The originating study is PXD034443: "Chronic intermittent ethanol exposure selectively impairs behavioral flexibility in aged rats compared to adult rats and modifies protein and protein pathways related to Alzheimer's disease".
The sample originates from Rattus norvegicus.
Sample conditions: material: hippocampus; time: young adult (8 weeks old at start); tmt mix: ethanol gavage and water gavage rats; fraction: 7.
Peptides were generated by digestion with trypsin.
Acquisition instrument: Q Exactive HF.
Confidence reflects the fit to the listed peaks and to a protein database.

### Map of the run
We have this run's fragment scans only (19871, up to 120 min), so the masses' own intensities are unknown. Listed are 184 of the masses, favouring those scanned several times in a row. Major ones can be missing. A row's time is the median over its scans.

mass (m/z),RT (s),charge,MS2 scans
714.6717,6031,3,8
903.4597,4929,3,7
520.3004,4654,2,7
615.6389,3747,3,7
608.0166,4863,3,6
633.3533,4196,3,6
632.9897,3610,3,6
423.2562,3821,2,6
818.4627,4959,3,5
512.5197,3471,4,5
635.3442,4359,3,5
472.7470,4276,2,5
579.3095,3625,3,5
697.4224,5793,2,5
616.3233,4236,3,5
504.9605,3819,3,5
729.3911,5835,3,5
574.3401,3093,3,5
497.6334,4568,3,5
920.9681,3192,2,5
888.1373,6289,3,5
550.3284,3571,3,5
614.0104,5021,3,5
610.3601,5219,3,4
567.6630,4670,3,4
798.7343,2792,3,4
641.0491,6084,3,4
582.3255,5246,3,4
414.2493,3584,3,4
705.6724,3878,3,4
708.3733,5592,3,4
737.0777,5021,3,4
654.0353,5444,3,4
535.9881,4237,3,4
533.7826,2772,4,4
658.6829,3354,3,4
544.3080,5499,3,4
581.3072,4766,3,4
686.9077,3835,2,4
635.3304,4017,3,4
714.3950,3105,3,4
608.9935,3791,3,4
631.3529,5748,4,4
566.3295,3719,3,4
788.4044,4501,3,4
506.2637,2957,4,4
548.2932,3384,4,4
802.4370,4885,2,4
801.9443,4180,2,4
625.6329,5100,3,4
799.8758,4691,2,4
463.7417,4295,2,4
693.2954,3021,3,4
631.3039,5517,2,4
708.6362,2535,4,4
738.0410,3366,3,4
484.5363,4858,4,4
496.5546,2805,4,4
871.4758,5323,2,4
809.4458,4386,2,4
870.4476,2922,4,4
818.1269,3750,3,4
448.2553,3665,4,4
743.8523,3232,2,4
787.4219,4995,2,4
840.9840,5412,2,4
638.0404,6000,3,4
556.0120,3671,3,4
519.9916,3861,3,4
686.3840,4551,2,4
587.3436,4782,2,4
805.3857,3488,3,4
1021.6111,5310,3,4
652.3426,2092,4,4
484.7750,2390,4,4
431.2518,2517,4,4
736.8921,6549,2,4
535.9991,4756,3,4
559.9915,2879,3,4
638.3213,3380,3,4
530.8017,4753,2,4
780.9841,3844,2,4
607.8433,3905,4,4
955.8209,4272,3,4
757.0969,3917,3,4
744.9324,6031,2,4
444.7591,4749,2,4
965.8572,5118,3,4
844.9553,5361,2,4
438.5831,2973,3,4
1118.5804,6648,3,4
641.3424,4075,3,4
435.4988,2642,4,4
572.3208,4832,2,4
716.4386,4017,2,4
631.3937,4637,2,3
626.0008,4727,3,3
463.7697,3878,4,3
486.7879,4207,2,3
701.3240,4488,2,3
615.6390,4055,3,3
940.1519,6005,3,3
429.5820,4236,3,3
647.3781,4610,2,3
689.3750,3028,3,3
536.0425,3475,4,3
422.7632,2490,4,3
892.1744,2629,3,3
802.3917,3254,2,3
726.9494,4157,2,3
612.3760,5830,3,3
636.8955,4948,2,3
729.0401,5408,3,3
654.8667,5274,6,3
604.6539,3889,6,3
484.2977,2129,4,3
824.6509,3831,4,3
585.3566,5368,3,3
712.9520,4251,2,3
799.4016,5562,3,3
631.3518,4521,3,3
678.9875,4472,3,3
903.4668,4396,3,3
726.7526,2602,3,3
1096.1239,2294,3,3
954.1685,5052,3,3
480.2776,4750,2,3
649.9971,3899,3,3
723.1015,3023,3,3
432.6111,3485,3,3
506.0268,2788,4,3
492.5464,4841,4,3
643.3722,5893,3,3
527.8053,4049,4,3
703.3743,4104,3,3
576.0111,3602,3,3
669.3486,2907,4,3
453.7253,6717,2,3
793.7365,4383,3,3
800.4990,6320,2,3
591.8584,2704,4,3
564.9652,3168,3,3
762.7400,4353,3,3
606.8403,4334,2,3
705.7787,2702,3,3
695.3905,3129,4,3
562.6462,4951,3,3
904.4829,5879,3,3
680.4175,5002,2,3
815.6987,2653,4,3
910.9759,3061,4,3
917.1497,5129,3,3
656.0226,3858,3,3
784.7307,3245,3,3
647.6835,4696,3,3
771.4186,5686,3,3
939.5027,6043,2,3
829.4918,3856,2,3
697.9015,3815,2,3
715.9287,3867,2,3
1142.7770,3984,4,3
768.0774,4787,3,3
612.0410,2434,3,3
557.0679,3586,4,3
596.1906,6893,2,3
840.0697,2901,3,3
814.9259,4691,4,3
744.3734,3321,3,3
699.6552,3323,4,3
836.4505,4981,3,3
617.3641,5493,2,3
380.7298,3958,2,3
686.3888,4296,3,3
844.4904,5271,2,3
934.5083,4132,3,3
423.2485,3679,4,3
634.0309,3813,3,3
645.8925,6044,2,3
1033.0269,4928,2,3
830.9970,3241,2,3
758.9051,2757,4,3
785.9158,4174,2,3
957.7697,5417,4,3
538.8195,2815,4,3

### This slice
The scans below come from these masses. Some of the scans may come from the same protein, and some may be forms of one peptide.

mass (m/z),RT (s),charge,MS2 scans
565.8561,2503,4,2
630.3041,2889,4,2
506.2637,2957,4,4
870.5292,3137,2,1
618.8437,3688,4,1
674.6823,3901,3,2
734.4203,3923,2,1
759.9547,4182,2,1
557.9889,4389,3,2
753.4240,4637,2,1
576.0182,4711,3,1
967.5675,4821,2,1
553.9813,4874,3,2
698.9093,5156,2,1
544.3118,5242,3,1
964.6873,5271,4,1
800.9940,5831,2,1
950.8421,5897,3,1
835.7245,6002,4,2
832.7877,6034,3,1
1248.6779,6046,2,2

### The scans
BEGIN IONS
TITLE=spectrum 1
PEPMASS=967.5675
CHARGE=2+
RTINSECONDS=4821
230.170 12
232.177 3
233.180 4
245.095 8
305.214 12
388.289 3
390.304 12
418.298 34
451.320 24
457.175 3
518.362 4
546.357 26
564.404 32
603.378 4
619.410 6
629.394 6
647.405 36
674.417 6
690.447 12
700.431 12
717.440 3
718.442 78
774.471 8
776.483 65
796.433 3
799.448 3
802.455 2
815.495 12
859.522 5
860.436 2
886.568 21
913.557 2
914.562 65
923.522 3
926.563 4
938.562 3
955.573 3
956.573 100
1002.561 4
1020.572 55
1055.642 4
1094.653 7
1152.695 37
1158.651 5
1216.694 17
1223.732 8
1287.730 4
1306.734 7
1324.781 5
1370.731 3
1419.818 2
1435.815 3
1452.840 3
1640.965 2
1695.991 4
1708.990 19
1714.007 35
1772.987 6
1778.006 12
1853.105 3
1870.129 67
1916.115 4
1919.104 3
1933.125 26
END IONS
Sequence: [TMTpro]-LQTAPVPM[Oxidation]PDLK[TMTpro] 0.99
Identified fragments: 245.095 [PM[Oxidation] internal]; 305.214 [intact tag]; 390.304 [a1+]; 418.298 [b1+]; 451.320 [y1+]; 457.175 [PM[Oxidation]PD internal]; 518.362 [a2+]; 546.357 [b2+]; 564.404 [y2+]; 619.410 [a3+]; 629.394 [b3-H2O+]; 647.405 [b3+]; 690.447 [a4+]; 700.431 [b4-H2O+]; 718.442 [b4+]; 776.483 [y4+]; 815.495 [b5+]; 859.522 [y5-CH4SO+]; 886.568 [a6+]; 914.562 [b6+]; 923.522 [y5+]; 956.573 [y6-CH4SO+]; 1002.561 [y6-H2O+]; 1020.572 [y6+]; 1055.642 [y7-CH4SO+]; 1094.653 [b8-CH4SO+]; 1152.695 [y8-CH4SO+]; 1158.651 [b8+]; 1216.694 [y8+]; 1223.732 [y9-CH4SO+]; 1287.730 [y9+]; 1306.734 [b10-CH4SO+]; 1324.781 [y10-CH4SO+]; 1370.731 [b10+]; 1419.818 [b11-CH4SO+]; 1452.840 [y11-CH4SO+]

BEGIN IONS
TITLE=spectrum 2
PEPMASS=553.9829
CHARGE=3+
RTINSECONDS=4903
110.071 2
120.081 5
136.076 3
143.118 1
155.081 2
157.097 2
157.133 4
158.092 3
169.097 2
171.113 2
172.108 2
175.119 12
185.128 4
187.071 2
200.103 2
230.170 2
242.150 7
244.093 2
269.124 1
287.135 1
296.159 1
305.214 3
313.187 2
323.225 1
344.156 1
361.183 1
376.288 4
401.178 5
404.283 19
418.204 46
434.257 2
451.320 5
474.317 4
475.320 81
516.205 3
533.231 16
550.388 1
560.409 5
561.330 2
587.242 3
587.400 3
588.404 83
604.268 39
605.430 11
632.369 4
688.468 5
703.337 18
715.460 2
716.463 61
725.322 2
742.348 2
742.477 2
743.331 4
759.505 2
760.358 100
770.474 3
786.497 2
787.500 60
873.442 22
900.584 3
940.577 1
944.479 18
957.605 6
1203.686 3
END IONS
Sequence: [TMTpro]-VALQALGVADGGER 0.99
Identified fragments: 143.118 [LG-CO internal]; 157.097 [GV internal]; 157.133 [AL-CO internal]; 158.092 [y1-NH3+]; 171.113 [LG internal]; 172.108 [QA-CO internal]; 175.119 [y1+]; 185.128 [AL internal]; 187.071 [AD internal]; 200.103 [QA internal]; 242.150 [LQ internal]; 244.093 [ADG internal]; 287.135 [y2-NH3+]; 305.214 [intact tag]; 313.187 [ALQ internal]; 344.156 [y3-NH3+]; 361.183 [y3+]; 376.288 [a1+]; 401.178 [y4-NH3+]; 404.283 [b1+]; 418.204 [y4+]; 475.320 [b2+]; 516.205 [y5-NH3+]; 533.231 [y5+]; 560.409 [a3+]; 587.242 [y6-NH3+]; 588.404 [b3+]; 604.268 [y6+]; 688.468 [a4+]; 703.337 [y7+]; 716.463 [b4+]; 742.348 [y8-H2O+]; 743.331 [y8-NH3+]; 759.505 [a5+]; 760.358 [y8+]; 770.474 [b5-NH3+]; 787.500 [b5+]; 873.442 [y9+]; 900.584 [b6+]; 940.577 [b7-NH3+]; 944.479 [y10+]; 957.605 [b7+]

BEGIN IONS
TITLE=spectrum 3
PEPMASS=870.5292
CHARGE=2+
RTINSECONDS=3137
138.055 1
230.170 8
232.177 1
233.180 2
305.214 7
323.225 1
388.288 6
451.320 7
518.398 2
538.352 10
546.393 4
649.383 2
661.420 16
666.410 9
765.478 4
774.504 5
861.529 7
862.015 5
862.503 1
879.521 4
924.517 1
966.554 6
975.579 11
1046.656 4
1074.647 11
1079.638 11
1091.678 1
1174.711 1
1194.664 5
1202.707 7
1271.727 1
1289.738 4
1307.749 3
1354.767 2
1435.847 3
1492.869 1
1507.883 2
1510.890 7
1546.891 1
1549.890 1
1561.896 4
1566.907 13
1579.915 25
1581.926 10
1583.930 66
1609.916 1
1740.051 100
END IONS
Sequence: K[TMTpro]LDLSNVQSK[TMTpro] 0.70; [TMTpro]-KLDLSNVQSK[TMTpro] 0.30
The fragments leave the site open.
Identified fragments under the best match: 305.214 [intact tag]; 451.320 [y1+]; 518.398 [a2+]; 538.352 [y2+]; 546.393 [b2+]; 649.383 [y3-NH3+]; 661.420 [b3+]; 666.410 [y3+]; 765.478 [y4+]; 774.504 [b4+]; 861.529 [b5+]; 862.015 [prec-NH3++]; 862.503 [y5-NH3+]; 879.521 [y5+]; 966.554 [y6+]; 975.579 [b6+]; 1046.656 [a7+]; 1074.647 [b7+]; 1079.638 [y7+]; 1174.711 [a8+]; 1194.664 [y8+]; 1202.707 [b8+]; 1271.727 [b9-H2O+]; 1289.738 [b9+]; 1307.749 [y9+]; 1740.051 [prec+]

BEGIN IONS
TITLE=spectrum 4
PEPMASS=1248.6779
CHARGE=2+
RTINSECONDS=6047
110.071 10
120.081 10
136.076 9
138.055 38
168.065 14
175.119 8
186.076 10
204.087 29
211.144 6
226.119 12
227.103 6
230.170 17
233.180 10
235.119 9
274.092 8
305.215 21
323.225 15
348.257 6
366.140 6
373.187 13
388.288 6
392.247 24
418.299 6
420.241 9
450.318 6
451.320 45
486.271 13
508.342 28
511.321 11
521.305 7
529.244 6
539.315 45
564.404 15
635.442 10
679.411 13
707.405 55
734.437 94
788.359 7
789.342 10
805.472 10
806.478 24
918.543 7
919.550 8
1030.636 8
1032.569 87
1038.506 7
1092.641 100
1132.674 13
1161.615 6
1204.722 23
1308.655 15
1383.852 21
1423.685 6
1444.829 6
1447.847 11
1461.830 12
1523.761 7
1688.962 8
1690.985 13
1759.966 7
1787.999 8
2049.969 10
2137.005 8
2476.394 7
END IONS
Sequence: LGYAGNTEPQFIIPSC[Carbamidomethyl]IAIK[TMTpro] 0.90
Identified fragments: 120.081 [Imm-F]; 136.076 [Imm-Y]; 305.215 [intact tag]; 373.187 [PQF internal]; 451.320 [y1+]; 486.271 [PQFI internal]; 529.244 [PSC[Carbamidomethyl]IA internal]; 564.404 [y2+]; 635.442 [y3+]; 788.359 [b8-H2O+]; 789.342 [b8-NH3+]; 1092.641 [y7+]; 1690.985 [y12+]

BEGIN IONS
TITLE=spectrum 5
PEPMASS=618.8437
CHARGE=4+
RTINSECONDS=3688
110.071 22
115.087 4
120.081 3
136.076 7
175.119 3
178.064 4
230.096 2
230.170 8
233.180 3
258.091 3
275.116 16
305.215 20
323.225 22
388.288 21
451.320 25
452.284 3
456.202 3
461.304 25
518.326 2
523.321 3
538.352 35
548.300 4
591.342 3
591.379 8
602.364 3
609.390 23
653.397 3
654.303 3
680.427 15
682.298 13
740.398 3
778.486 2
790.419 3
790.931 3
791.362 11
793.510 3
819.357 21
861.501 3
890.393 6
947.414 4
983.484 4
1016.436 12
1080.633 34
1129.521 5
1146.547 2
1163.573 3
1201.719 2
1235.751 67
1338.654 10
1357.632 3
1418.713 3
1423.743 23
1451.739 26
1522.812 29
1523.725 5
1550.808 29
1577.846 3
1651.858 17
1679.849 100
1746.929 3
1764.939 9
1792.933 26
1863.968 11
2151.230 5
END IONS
Sequence: [TMTpro]-Q[Ammonia-loss]GMRPEHAGSLVELAASK[TMTpro] 0.30
Identified fragments: 110.071 [Imm-H]; 305.215 [intact tag]; 451.320 [y1+]; 538.352 [y2+]; 591.379 [y3-H2O+]; 602.364 [y9-H2O++]; 609.390 [y3+]; 680.427 [y4+]; 793.510 [y5+]; 1338.654 [b10+]; 1423.743 [a11+]; 1451.739 [b11+]; 1522.812 [a12+]; 1550.808 [b12+]; 1651.858 [a13+]; 1679.849 [b13+]; 1764.939 [a14+]; 1792.933 [b14+]; 1863.968 [b15+]

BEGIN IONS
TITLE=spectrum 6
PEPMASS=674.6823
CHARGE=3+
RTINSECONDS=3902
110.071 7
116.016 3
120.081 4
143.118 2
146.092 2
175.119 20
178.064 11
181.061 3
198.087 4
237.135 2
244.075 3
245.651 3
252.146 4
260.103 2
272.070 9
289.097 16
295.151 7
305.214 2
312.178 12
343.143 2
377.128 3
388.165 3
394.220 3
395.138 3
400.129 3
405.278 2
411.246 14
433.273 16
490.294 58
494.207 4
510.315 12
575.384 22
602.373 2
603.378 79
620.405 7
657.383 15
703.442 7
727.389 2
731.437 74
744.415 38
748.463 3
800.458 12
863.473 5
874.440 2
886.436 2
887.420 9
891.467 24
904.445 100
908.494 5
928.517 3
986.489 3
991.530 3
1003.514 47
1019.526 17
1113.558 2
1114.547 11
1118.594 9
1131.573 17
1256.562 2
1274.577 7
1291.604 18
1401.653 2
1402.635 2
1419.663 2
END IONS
Sequence: [TMTpro]-QGLQC[Carbamidomethyl]QVC[Carbamidomethyl]SFVVHR 0.99
Identified fragments: 110.071 [Imm-H]; 120.081 [Imm-F]; 175.119 [y1+]; 237.135 [VH internal]; 289.097 [QC[Carbamidomethyl] internal]; 295.151 [y2-NH3+]; 305.214 [intact tag]; 312.178 [y2+]; 377.128 [C[Carbamidomethyl]SF-H2O internal]; 388.165 [C[Carbamidomethyl]QV internal]; 394.220 [y3-NH3+]; 395.138 [C[Carbamidomethyl]SF internal]; 405.278 [a1+]; 411.246 [y3+]; 433.273 [b1+]; 490.294 [b2+]; 494.207 [VC[Carbamidomethyl]SF internal]; 510.315 [y4+]; 575.384 [a3+]; 603.378 [b3+]; 657.383 [y5+]; 703.442 [a4+]; 727.389 [y6-NH3+]; 731.437 [b4+]; 744.415 [y6+]; 863.473 [a5+]; 874.440 [b5-NH3+]; 886.436 [y7-H2O+]; 887.420 [y7-NH3+]; 891.467 [b5+]; 904.445 [y7+]; 986.489 [y8-NH3+]; 991.530 [a6+]; 1003.514 [y8+]; 1019.526 [b6+]; 1113.558 [y9-H2O+]; 1114.547 [y9-NH3+]; 1118.594 [b7+]; 1131.573 [y9+]; 1274.577 [y10-NH3+]; 1291.604 [y10+]; 1401.653 [y11-H2O+]; 1402.635 [y11-NH3+]; 1419.663 [y11+]

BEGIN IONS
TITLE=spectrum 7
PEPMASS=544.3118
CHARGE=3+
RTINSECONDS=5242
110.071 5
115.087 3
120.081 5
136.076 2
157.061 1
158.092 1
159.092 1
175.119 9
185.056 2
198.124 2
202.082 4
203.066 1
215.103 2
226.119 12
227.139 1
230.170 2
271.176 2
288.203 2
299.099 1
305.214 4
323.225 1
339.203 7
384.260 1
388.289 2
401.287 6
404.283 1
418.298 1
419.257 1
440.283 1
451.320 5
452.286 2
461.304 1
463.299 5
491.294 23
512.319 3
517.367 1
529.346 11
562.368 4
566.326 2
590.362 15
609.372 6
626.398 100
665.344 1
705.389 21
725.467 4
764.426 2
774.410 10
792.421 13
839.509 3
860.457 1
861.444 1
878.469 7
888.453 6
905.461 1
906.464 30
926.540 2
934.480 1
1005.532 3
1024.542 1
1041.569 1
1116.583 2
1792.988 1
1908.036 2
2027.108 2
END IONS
Sequence: [TMTpro]-WVDSNVPQIIR 0.99
Identified fragments: 158.092 [y1-NH3+]; 159.092 [Imm-W]; 175.119 [y1+]; 185.056 [DS-H2O internal]; 198.124 [PQ-CO internal]; 202.082 [SN internal]; 203.066 [DS internal]; 215.103 [VD internal]; 226.119 [PQ internal]; 271.176 [y2-NH3+]; 288.203 [y2+]; 305.214 [intact tag]; 339.203 [PQI internal]; 384.260 [y3-NH3+]; 401.287 [y3+]; 452.286 [PQII internal]; 463.299 [a1+]; 491.294 [b1+]; 512.319 [y4-NH3+]; 529.346 [y4+]; 562.368 [a2+]; 590.362 [b2+]; 609.372 [y5-NH3+]; 626.398 [y5+]; 705.389 [b3+]; 725.467 [y6+]; 764.426 [a4+]; 774.410 [b4-H2O+]; 792.421 [b4+]; 839.509 [y7+]; 878.469 [a5+]; 888.453 [b5-H2O+]; 906.464 [b5+]; 926.540 [y8+]; 1005.532 [b6+]; 1024.542 [y9-NH3+]; 1041.569 [y9+]

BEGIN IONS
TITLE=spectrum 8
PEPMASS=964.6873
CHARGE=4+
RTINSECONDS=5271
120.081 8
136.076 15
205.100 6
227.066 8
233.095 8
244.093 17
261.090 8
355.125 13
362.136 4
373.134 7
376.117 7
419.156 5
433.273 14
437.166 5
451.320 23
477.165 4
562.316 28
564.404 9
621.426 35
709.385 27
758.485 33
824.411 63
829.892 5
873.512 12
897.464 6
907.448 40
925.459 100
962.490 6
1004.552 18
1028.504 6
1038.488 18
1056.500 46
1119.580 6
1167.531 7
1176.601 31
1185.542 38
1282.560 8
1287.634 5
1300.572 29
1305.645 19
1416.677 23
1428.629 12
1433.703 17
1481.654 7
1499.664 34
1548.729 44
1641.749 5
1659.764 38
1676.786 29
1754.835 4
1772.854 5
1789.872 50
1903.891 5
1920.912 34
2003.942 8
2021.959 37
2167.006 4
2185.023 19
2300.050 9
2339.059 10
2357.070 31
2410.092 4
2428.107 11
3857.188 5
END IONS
Sequence: [TMTpro]-QEFDTMEDQAGDYTMLQDQEGDMDHGLK[TMTpro] 0.99
Identified fragments: 120.081 [Imm-F]; 136.076 [Imm-Y]; 205.100 [TM-CO internal]; 233.095 [TM internal]; 244.093 [DQ internal]; 261.090 [ME internal]; 355.125 [EDQ-H2O internal]; 362.136 [TME internal]; 373.134 [EDQ internal]; 376.117 [MED internal]; 433.273 [b1+]; 437.166 [GDYT internal]; 451.320 [y1+]; 477.165 [DTME internal]; 562.316 [b2+]; 564.404 [y2+]; 621.426 [y3+]; 709.385 [b3+]; 758.485 [y4+]; 824.411 [b4+]; 829.892 [y12-H2O++]; 873.512 [y5+]; 897.464 [a5+]; 907.448 [b5-H2O+]; 925.459 [b5+]; 1004.552 [y6+]; 1028.504 [a6+]; 1038.488 [b6-H2O+]; 1056.500 [b6+]; 1119.580 [y7+]; 1167.531 [b7-H2O+]; 1176.601 [y8+]; 1185.542 [b7+]; 1282.560 [b8-H2O+]; 1287.634 [y9-H2O+]; 1300.572 [b8+]; 1305.645 [y9+]; 1416.677 [y10-NH3+]; 1428.629 [b9+]; 1433.703 [y10+]; 1481.654 [b10-H2O+]; 1499.664 [b10+]; 1548.729 [y11+]; 1659.764 [y12-NH3+]; 1676.786 [y12+]; 1772.854 [y13-NH3+]; 1789.872 [y13+]; 1903.891 [y14-NH3+]; 1920.912 [y14+]; 2003.942 [y15-H2O+]; 2021.959 [y15+]; 2167.006 [y16-H2O+]; 2185.023 [y16+]; 2300.050 [y17+]; 2339.059 [y18-H2O+]; 2357.070 [y18+]; 2410.092 [y19-H2O+]; 2428.107 [y19+]

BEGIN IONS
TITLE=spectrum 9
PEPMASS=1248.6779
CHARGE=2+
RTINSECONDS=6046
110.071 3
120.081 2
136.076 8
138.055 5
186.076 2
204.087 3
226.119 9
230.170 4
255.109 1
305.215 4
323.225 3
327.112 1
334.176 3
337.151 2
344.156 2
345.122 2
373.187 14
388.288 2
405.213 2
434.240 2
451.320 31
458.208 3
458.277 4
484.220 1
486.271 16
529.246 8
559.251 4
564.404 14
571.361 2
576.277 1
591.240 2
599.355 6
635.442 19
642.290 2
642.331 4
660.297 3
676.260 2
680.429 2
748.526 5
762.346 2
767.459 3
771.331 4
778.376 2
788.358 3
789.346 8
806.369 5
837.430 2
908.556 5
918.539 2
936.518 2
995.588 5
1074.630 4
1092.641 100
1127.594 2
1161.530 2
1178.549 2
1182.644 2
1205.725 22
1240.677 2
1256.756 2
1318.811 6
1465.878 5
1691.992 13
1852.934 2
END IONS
The same precursor as scan 4 and at about the same time. Shared peaks include that scan's y1+, y2+, y3+ and y7+.
Sequence: LGYAGNTEPQFIIPSC[Carbamidomethyl]IAIK[TMTpro] 0.99
Identified fragments: 120.081 [Imm-F]; 136.076 [Imm-Y]; 226.119 [PQ internal]; 305.215 [intact tag]; 327.112 [PSC[Carbamidomethyl]-H2O internal]; 334.176 [b3+]; 344.156 [AGNT internal]; 345.122 [PSC[Carbamidomethyl] internal]; 373.187 [PQF internal]; 405.213 [b4+]; 451.320 [y1+]; 458.208 [IPSC[Carbamidomethyl] internal]; 486.271 [PQFI internal]; 529.246 [PSC[Carbamidomethyl]IA internal]; 559.251 [b6-NH3+]; 564.404 [y2+]; 576.277 [b6+]; 599.355 [PQFII internal]; 635.442 [y3+]; 642.331 [PSC[Carbamidomethyl]IAI internal]; 660.297 [b7-NH3+]; 748.526 [y4+]; 778.376 [a8+]; 788.358 [b8-H2O+]; 789.346 [b8-NH3+]; 806.369 [b8+]; 908.556 [y5+]; 995.588 [y6+]; 1074.630 [y7-H2O+]; 1092.641 [y7+]; 1161.530 [b11-NH3+]; 1178.549 [b11+]; 1205.725 [y8+]; 1318.811 [y9+]; 1465.878 [y10+]

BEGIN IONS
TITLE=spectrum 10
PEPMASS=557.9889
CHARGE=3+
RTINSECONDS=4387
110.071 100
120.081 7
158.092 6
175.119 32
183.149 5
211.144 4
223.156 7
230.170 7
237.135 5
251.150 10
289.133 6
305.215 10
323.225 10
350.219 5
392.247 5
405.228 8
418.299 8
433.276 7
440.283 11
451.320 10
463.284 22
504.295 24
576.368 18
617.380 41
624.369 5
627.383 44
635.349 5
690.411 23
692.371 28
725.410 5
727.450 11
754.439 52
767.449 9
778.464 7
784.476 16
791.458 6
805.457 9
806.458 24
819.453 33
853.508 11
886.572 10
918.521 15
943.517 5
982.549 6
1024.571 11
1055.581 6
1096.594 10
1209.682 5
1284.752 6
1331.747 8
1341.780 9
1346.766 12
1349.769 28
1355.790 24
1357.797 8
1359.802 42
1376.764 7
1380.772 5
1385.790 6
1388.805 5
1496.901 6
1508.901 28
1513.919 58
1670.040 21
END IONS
Sequence: [TMTpro]-SALNEVHLVVMR 0.99
Identified fragments: 110.071 [Imm-H]; 158.092 [y1-NH3+]; 175.119 [y1+]; 223.156 [HL-CO internal]; 237.135 [VH internal]; 251.150 [HL internal]; 289.133 [y2-NH3+]; 305.215 [intact tag]; 350.219 [VHL internal]; 392.247 [b1+]; 405.228 [y3+]; 463.284 [b2+]; 504.295 [y4+]; 576.368 [b3+]; 617.380 [y5+]; 690.411 [b4+]; 754.439 [y6+]; 791.458 [a5+]; 819.453 [b5+]; 853.508 [y7+]; 918.521 [b6+]; 982.549 [y8+]; 1055.581 [b7+]; 1096.594 [y9+]; 1209.682 [y10+]; 1349.769 [b10-NH3+]

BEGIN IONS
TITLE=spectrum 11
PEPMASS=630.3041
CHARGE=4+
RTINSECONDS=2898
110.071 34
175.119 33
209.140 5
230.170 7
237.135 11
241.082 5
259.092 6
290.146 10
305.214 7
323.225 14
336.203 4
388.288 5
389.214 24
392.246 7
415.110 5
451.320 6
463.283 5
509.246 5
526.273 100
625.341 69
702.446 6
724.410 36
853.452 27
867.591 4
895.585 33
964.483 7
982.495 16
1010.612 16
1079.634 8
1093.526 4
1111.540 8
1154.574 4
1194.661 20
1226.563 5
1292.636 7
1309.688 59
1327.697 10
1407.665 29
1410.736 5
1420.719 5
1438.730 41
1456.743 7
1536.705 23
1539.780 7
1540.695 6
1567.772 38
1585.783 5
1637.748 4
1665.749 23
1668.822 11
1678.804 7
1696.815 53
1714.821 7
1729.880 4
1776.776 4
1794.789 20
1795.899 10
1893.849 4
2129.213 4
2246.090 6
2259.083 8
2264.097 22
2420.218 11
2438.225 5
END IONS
Sequence: none found

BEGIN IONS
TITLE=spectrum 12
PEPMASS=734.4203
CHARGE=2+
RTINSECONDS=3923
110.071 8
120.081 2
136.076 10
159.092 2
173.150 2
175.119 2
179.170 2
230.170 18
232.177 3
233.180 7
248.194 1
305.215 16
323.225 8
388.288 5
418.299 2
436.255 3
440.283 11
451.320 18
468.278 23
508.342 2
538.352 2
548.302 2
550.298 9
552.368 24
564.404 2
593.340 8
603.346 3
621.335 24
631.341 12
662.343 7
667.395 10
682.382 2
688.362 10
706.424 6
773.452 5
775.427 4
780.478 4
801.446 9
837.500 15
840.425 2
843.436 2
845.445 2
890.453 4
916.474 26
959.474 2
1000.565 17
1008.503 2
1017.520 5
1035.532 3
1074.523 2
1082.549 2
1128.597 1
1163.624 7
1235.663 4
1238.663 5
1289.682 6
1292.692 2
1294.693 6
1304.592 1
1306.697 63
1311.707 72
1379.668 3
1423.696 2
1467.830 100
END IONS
Sequence: [TMTpro]-YYGLDTK[TMTpro] 0.99
Identified fragments: 136.076 [Imm-Y]; 305.215 [intact tag]; 440.283 [a1+]; 451.320 [y1+]; 468.278 [b1+]; 552.368 [y2+]; 603.346 [a2+]; 631.341 [b2+]; 667.395 [y3+]; 688.362 [b3+]; 773.452 [a4+]; 780.478 [y4+]; 801.446 [b4+]; 837.500 [y5+]; 916.474 [b5+]; 1000.565 [y6+]; 1017.520 [b6+]; 1467.830 [prec+]

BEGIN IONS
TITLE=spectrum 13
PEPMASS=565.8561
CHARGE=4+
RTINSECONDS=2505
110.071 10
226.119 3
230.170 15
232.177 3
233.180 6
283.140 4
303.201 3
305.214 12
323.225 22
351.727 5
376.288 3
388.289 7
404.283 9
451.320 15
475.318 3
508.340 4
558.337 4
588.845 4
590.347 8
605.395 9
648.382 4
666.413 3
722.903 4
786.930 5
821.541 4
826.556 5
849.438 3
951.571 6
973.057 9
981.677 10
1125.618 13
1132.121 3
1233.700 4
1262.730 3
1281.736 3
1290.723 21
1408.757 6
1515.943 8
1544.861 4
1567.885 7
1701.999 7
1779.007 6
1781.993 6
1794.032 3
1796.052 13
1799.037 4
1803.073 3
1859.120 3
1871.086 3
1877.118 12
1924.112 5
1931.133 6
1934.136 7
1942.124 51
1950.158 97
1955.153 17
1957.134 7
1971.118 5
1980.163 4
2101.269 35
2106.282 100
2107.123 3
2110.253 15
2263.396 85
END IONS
Sequence: [TMTpro]-VADEEK[TMTpro]PK[TMTpro]K[TMTpro] 0.90
Identified fragments: 305.214 [intact tag]; 376.288 [a1+]; 404.283 [b1+]; 451.320 [y1+]; 475.318 [b2+]; 590.347 [b3+]; 1262.730 [b6-H2O+]

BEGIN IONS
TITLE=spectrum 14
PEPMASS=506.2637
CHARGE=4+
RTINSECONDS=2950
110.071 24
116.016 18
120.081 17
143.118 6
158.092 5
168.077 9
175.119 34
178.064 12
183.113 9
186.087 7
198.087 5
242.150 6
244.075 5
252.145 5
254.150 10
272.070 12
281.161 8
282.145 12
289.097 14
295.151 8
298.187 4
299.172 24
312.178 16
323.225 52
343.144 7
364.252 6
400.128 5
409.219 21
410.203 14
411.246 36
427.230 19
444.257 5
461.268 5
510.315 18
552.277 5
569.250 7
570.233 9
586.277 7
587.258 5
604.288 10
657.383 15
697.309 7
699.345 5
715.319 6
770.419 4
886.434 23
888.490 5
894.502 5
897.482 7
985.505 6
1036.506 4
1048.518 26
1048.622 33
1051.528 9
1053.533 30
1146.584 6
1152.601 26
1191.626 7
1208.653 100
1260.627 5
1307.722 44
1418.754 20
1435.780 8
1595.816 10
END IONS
Same neutral mass as scan 6, at another charge, but 16 min earlier. The peaks in common include scan 6's y1+, y2+, y3+, y4+ and y5+.
Sequence: [TMTpro]-QGLQC[Carbamidomethyl]QVC[Carbamidomethyl]SFVVHR 0.90
Identified fragments: 110.071 [Imm-H]; 120.081 [Imm-F]; 158.092 [y1-NH3+]; 175.119 [y1+]; 295.151 [y2-NH3+]; 299.172 [GLQ internal]; 312.178 [y2+]; 411.246 [y3+]; 510.315 [y4+]; 657.383 [y5+]; 886.434 [y7-H2O+]; 985.505 [y8-H2O+]

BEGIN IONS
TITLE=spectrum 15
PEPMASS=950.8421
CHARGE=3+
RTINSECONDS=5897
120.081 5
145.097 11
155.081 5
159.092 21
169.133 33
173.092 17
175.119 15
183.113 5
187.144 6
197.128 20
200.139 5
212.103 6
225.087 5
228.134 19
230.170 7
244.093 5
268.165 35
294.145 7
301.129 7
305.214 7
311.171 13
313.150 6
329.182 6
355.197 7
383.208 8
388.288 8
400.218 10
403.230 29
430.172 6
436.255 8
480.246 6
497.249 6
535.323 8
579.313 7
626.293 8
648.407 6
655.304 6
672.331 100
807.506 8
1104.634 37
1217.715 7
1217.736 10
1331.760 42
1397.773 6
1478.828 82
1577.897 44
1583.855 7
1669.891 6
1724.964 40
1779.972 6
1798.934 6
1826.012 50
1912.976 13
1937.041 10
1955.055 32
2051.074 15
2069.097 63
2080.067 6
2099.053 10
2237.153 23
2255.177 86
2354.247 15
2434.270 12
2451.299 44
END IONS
Sequence: ATLNPVWNETFVFNLK[TMTpro]PGDVER 0.99
Identified fragments: 120.081 [Imm-F]; 145.097 [a2+]; 155.081 [b2-H2O+]; 159.092 [Imm-W]; 169.133 [PV-CO internal]; 173.092 [b2+]; 175.119 [y1+]; 197.128 [PV internal]; 200.139 [LN-CO internal]; 212.103 [NP internal]; 228.134 [LN internal]; 244.093 [NE internal]; 268.165 [b3-H2O+]; 301.129 [WN internal]; 305.214 [intact tag]; 311.171 [NPV internal]; 329.182 [TLN internal]; 383.208 [PVW internal]; 400.218 [b4+]; 403.230 [y3+]; 430.172 [WNE internal]; 480.246 [b5-NH3+]; 497.249 [NPVW internal]; 579.313 [b6-NH3+]; 626.293 [PVWNE internal]; 655.304 [y6-NH3+]; 672.331 [y6+]; 807.506 [FNLK[TMTpro] internal]; 1104.634 [y7+]; 1217.715 [y8+]; 1331.760 [y9+]; 1478.828 [y10+]; 1577.897 [y11+]; 1724.964 [y12+]; 1826.012 [y13+]; 1937.041 [y14-H2O+]; 1955.055 [y14+]; 2051.074 [y15-H2O+]; 2069.097 [y15+]; 2237.153 [y16-H2O+]; 2255.177 [y16+]; 2354.247 [y17+]; 2434.270 [y18-NH3+]; 2451.299 [y18+]

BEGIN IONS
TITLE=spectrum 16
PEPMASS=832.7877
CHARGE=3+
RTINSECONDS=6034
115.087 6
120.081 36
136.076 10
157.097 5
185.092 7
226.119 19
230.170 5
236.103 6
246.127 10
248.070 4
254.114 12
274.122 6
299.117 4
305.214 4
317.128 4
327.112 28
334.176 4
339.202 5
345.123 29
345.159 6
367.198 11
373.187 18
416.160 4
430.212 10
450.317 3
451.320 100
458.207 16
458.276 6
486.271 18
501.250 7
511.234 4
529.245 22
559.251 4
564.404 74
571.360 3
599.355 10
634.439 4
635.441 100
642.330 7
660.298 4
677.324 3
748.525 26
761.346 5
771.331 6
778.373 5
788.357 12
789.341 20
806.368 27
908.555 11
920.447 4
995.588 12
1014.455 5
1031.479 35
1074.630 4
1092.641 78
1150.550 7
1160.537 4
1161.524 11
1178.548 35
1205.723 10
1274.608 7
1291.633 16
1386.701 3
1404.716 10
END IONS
Same neutral mass as scan 4, in a different charge state and at about the same time. Recurring here: that scan's y1+, y2+, y3+ and y7+.
Sequence: LGYAGNTEPQFIIPSC[Carbamidomethyl]IAIK[TMTpro] 0.99
Identified fragments: 120.081 [Imm-F]; 136.076 [Imm-Y]; 157.097 [PS-CO internal]; 185.092 [PS internal]; 226.119 [PQ internal]; 246.127 [C[Carbamidomethyl]I-CO internal]; 248.070 [SC[Carbamidomethyl] internal]; 274.122 [C[Carbamidomethyl]I internal]; 305.214 [intact tag]; 327.112 [PSC[Carbamidomethyl]-H2O internal]; 334.176 [b3+]; 345.123 [PSC[Carbamidomethyl] internal]; 345.159 [C[Carbamidomethyl]IA internal]; 373.187 [PQF internal]; 451.320 [y1+]; 458.207 [IPSC[Carbamidomethyl] internal]; 486.271 [PQFI internal]; 529.245 [PSC[Carbamidomethyl]IA internal]; 559.251 [b6-NH3+]; 564.404 [y2+]; 599.355 [PQFII internal]; 635.441 [y3+]; 642.330 [PSC[Carbamidomethyl]IAI internal]; 660.298 [b7-NH3+]; 677.324 [b7+]; 748.525 [y4+]; 778.373 [a8+]; 788.357 [b8-H2O+]; 789.341 [b8-NH3+]; 806.368 [b8+]; 908.555 [y5+]; 995.588 [y6+]; 1014.455 [b10-NH3+]; 1031.479 [b10+]; 1074.630 [y7-H2O+]; 1092.641 [y7+]; 1150.550 [a11+]; 1160.537 [b11-H2O+]; 1161.524 [b11-NH3+]; 1178.548 [b11+]; 1205.723 [y8+]; 1274.608 [b12-NH3+]; 1291.633 [b12+]; 1386.701 [b13-H2O+]; 1404.716 [b13+]

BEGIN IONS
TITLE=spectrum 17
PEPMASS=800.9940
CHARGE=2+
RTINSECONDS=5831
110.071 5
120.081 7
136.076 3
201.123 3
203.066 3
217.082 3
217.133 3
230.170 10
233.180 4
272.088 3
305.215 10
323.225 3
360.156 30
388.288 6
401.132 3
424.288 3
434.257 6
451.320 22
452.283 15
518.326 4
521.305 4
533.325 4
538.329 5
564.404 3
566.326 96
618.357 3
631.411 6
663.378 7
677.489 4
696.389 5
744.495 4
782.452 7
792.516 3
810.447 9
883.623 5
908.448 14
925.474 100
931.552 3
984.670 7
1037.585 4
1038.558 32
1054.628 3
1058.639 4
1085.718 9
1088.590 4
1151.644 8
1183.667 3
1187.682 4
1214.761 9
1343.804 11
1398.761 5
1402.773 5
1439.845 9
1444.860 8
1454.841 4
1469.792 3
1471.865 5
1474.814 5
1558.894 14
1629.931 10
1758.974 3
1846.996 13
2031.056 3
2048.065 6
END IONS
Sequence: [TMTpro]-EVYLDLLK[TMTpro] 0.90
Identified fragments: 136.076 [Imm-Y]; 305.215 [intact tag]; 434.257 [b1+]; 451.320 [y1+]; 533.325 [b2+]; 564.404 [y2+]; 677.489 [y3+]; 696.389 [b3+]; 792.516 [y4+]; 1037.585 [b6+]

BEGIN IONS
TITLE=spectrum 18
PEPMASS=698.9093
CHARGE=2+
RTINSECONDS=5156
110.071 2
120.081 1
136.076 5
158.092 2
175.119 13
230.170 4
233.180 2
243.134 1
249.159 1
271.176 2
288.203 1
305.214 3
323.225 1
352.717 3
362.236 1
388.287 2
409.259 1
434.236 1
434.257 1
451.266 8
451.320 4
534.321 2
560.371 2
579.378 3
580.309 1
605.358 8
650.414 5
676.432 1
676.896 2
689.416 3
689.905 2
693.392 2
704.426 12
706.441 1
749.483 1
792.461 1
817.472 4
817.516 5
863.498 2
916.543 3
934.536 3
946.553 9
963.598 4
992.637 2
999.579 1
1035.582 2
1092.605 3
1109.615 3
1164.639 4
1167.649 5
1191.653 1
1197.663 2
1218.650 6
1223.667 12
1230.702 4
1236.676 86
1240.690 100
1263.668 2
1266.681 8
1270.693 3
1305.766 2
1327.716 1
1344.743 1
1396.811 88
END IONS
Sequence: [TMTpro]-GTAAVLEYLR 0.99
Identified fragments: 136.076 [Imm-Y]; 158.092 [y1-NH3+]; 175.119 [y1+]; 271.176 [y2-NH3+]; 288.203 [y2+]; 305.214 [intact tag]; 362.236 [b1+]; 434.236 [y3-NH3+]; 451.266 [y3+]; 534.321 [b3+]; 580.309 [y4+]; 605.358 [b4+]; 676.432 [a5+]; 689.905 [prec-H2O++]; 693.392 [y5+]; 704.426 [b5+]; 792.461 [y6+]; 817.516 [b6+]; 863.498 [y7+]; 934.536 [y8+]; 946.553 [b7+]; 1035.582 [y9+]; 1109.615 [b8+]; 1396.811 [prec+]

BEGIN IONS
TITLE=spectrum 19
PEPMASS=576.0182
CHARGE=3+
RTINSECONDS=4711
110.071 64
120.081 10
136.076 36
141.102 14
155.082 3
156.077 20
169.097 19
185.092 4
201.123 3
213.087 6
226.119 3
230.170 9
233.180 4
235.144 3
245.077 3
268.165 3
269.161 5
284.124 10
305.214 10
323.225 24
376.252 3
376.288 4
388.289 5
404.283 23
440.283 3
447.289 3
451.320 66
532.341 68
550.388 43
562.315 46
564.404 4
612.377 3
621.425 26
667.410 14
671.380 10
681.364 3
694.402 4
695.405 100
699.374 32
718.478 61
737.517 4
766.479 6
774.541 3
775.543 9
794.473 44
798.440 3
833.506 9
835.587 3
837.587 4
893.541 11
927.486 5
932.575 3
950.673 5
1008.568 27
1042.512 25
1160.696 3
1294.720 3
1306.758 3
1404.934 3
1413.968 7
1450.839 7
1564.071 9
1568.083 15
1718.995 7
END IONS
Sequence: [TMTpro]-VQYVVDPAVK[TMTpro] 0.99
Identified fragments: 136.076 [Imm-Y]; 141.102 [PA-CO internal]; 169.097 [PA internal]; 185.092 [DP-CO internal]; 213.087 [DP internal]; 268.165 [PAV internal]; 284.124 [DPA internal]; 305.214 [intact tag]; 376.288 [a1+]; 404.283 [b1+]; 451.320 [y1+]; 532.341 [b2+]; 550.388 [y2+]; 621.425 [y3+]; 667.410 [a3+]; 695.405 [b3+]; 718.478 [y4+]; 766.479 [a4+]; 794.473 [b4+]; 833.506 [y5+]; 893.541 [b5+]; 932.575 [y6+]; 1008.568 [b6+]

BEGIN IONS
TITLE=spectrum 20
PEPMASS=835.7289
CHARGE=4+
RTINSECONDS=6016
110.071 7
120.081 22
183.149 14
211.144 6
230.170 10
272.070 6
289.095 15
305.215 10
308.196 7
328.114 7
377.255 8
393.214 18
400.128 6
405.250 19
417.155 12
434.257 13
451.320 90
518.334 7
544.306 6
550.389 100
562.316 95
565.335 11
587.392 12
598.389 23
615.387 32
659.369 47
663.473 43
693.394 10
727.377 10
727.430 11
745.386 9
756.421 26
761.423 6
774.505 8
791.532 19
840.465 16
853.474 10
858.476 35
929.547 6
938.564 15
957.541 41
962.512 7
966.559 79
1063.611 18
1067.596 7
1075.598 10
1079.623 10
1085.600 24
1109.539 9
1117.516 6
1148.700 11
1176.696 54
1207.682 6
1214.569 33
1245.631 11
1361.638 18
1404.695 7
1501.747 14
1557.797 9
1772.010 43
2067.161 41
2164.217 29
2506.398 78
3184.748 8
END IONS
Sequence: [TMTpro]-EQPPPLPLPPPTPPGTLVQC[Carbamidomethyl]QQIVK[TMTpro] 0.99
Identified fragments: 183.149 [PL-CO internal]; 211.144 [PL internal]; 289.095 [QC[Carbamidomethyl] internal]; 305.215 [intact tag]; 308.196 [PPL internal]; 393.214 [PPPT internal]; 405.250 [PPPL internal]; 417.155 [QC[Carbamidomethyl]Q internal]; 434.257 [b1+]; 451.320 [y1+]; 518.334 [PPLPL internal]; 544.306 [b2-H2O+]; 550.389 [y2+]; 562.316 [b2+]; 565.335 [PPGTLV internal]; 615.387 [PPPLPL internal]; 659.369 [b3+]; 663.473 [y3+]; 756.421 [b4+]; 774.505 [y4-NH3+]; 791.532 [y4+]; 853.474 [b5+]; 938.564 [a6+]; 966.559 [b6+]; 1063.611 [b7+]; 1079.623 [y6+]; 1148.700 [a8+]; 1176.696 [b8+]; 1207.682 [y7+]; 1772.010 [y13+]; 2067.161 [y16+]; 2164.217 [y17+]

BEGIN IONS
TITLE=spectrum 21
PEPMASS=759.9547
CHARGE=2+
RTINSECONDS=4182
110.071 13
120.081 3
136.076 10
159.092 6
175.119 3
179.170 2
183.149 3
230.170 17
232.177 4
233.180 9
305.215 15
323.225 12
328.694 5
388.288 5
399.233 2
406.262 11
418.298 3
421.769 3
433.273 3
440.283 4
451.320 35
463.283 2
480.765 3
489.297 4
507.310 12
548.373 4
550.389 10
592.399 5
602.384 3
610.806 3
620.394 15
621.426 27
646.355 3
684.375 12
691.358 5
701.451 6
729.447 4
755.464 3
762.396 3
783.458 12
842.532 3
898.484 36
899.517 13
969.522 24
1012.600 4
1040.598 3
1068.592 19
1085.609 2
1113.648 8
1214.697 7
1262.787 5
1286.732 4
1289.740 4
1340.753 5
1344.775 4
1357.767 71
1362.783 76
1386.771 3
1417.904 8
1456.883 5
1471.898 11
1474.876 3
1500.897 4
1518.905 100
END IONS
Sequence: [TMTpro]-TTLYDAVK[TMTpro] 0.99
Identified fragments: 136.076 [Imm-Y]; 305.215 [intact tag]; 406.262 [b1+]; 451.320 [y1+]; 489.297 [b2-H2O+]; 507.310 [b2+]; 550.389 [y2+]; 592.399 [a3+]; 602.384 [b3-H2O+]; 620.394 [b3+]; 621.426 [y3+]; 755.464 [a4+]; 783.458 [b4+]; 898.484 [b5+]; 899.517 [y5+]; 969.522 [b6+]; 1012.600 [y6+]; 1040.598 [a7+]; 1068.592 [b7+]; 1113.648 [y7+]; 1518.905 [prec+]

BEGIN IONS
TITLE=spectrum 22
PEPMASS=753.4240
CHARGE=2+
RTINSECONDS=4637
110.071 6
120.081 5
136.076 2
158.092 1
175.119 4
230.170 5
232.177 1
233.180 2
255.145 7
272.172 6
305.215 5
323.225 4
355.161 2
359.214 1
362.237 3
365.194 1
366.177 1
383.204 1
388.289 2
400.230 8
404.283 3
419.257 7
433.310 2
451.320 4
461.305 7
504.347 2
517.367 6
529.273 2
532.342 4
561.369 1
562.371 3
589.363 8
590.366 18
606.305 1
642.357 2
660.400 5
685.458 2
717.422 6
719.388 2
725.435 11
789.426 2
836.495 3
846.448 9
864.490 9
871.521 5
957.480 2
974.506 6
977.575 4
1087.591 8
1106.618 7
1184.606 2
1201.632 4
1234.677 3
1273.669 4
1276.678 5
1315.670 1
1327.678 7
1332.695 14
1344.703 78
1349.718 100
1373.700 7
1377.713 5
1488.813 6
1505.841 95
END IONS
Sequence: [TMTpro]-NLQGFLEQPR 0.99
Identified fragments: 120.081 [Imm-F]; 158.092 [y1-NH3+]; 175.119 [y1+]; 255.145 [y2-NH3+]; 272.172 [y2+]; 305.215 [intact tag]; 383.204 [y3-NH3+]; 400.230 [y3+]; 419.257 [b1+]; 504.347 [a2+]; 529.273 [y4+]; 532.342 [b2+]; 642.357 [y5+]; 660.400 [b3+]; 717.422 [b4+]; 789.426 [y6+]; 836.495 [a5+]; 846.448 [y7+]; 864.490 [b5+]; 957.480 [y8-NH3+]; 974.506 [y8+]; 977.575 [b6+]; 1087.591 [y9+]; 1106.618 [b7+]; 1234.677 [b8+]; 1505.841 [prec+]

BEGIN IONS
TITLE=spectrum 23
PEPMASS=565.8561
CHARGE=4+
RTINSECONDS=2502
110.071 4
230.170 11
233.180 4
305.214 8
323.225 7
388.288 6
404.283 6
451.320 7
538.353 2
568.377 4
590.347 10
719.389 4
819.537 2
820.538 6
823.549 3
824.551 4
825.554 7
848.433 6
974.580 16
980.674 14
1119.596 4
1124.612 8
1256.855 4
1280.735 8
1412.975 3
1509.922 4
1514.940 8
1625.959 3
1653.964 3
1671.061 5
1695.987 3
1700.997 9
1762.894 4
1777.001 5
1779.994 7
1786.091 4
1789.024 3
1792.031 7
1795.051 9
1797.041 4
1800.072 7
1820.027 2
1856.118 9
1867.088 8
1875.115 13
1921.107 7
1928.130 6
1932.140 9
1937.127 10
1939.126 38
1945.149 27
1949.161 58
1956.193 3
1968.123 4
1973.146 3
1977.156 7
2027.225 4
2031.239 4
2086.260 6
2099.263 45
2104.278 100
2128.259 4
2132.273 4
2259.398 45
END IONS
Same precursor as scan 13 and at about the same time. Shared peaks include scan 13's b1+, b3+ and y1+.
Sequence: [TMTpro]-VADEEK[TMTpro]PK[TMTpro]K[TMTpro] 0.90
Identified fragments: 305.214 [intact tag]; 404.283 [b1+]; 451.320 [y1+]; 590.347 [b3+]; 719.389 [b4+]; 848.433 [b5+]; 980.674 [y3+]; 1280.735 [b6+]; 1412.975 [y4+]; 1671.061 [y6+]; 1786.091 [y7+]

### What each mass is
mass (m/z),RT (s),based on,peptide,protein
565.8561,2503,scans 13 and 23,[TMTpro]-VADEEK[TMTpro]PK[TMTpro]K[TMTpro],Ubr4
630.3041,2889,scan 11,not assigned,-
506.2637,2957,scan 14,[TMTpro]-QGLQC[Carbamidomethyl]QVC[Carbamidomethyl]SFVVHR,Prkcg
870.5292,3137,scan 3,K[TMTpro]LDLSNVQSK[TMTpro] (site uncertain),Mapt
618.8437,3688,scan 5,[TMTpro]-Q[Ammonia-loss]GMRPEHAGSLVELAASK[TMTpro] (only a guess),"Ubr4, if the peptide is right"
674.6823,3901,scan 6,[TMTpro]-QGLQC[Carbamidomethyl]QVC[Carbamidomethyl]SFVVHR,Prkcg
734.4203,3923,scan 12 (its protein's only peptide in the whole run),[TMTpro]-YYGLDTK[TMTpro],Lrrfip1 (rests on one peptide)
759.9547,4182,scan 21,[TMTpro]-TTLYDAVK[TMTpro],Pik3r2
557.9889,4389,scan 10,[TMTpro]-SALNEVHLVVMR,Ubr4
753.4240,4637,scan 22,[TMTpro]-NLQGFLEQPR,Ubr4
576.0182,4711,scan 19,[TMTpro]-VQYVVDPAVK[TMTpro],Anapc1
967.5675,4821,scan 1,[TMTpro]-LQTAPVPM[Oxidation]PDLK[TMTpro],Mapt
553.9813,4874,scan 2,[TMTpro]-VALQALGVADGGER,Pik3r2
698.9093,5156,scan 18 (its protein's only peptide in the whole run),[TMTpro]-GTAAVLEYLR,Lrrc40 (rests on one peptide)
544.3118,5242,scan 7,[TMTpro]-WVDSNVPQIIR,Anapc1
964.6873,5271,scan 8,[TMTpro]-QEFDTMEDQAGDYTMLQDQEGDMDHGLK[TMTpro],Mapt
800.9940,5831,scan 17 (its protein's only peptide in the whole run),[TMTpro]-EVYLDLLK[TMTpro],Tom1l1 (rests on one peptide)
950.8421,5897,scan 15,ATLNPVWNETFVFNLK[TMTpro]PGDVER,Prkcg
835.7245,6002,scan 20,[TMTpro]-EQPPPLPLPPPTPPGTLVQC[Carbamidomethyl]QQIVK[TMTpro],Iqsec3
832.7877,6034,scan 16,LGYAGNTEPQFIIPSC[Carbamidomethyl]IAIK[TMTpro],Actr3
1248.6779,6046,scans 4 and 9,LGYAGNTEPQFIIPSC[Carbamidomethyl]IAIK[TMTpro],Actr3

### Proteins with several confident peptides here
- Scans 1, 3 and 8: 3 peptides of Microtubule-associated protein tau (Mapt, P19332). These scans cover residues 6-33, 554-565 and 592-601 of its 752 residues.
- Scans 2 and 21: 2 peptides of Phosphatidylinositol 3-kinase regulatory subunit beta (Pik3r2, Q63788). These scans cover residues 36-49 and 168-175 of its 722 residues.
- Scans 6, 14 and 15: 2 peptides of Protein kinase C gamma type (Prkcg, P63319). These scans cover residues 62-75 and 217-238 of its 697 residues.
- Scans 7 and 19: 2 peptides of Anaphase-promoting complex subunit 1 (Anapc1, A6HQ36). These scans cover residues 236-245 and 1425-1435 of its 1944 residues.
- Scans 10, 13, 22 and 23: 3 peptides of E3 ubiquitin-protein ligase UBR4 (Ubr4, Q2TL32). These scans cover residues 1777-1785, 3058-3069 and 5024-5033 of its 5194 residues. Scan 5 may belong here too.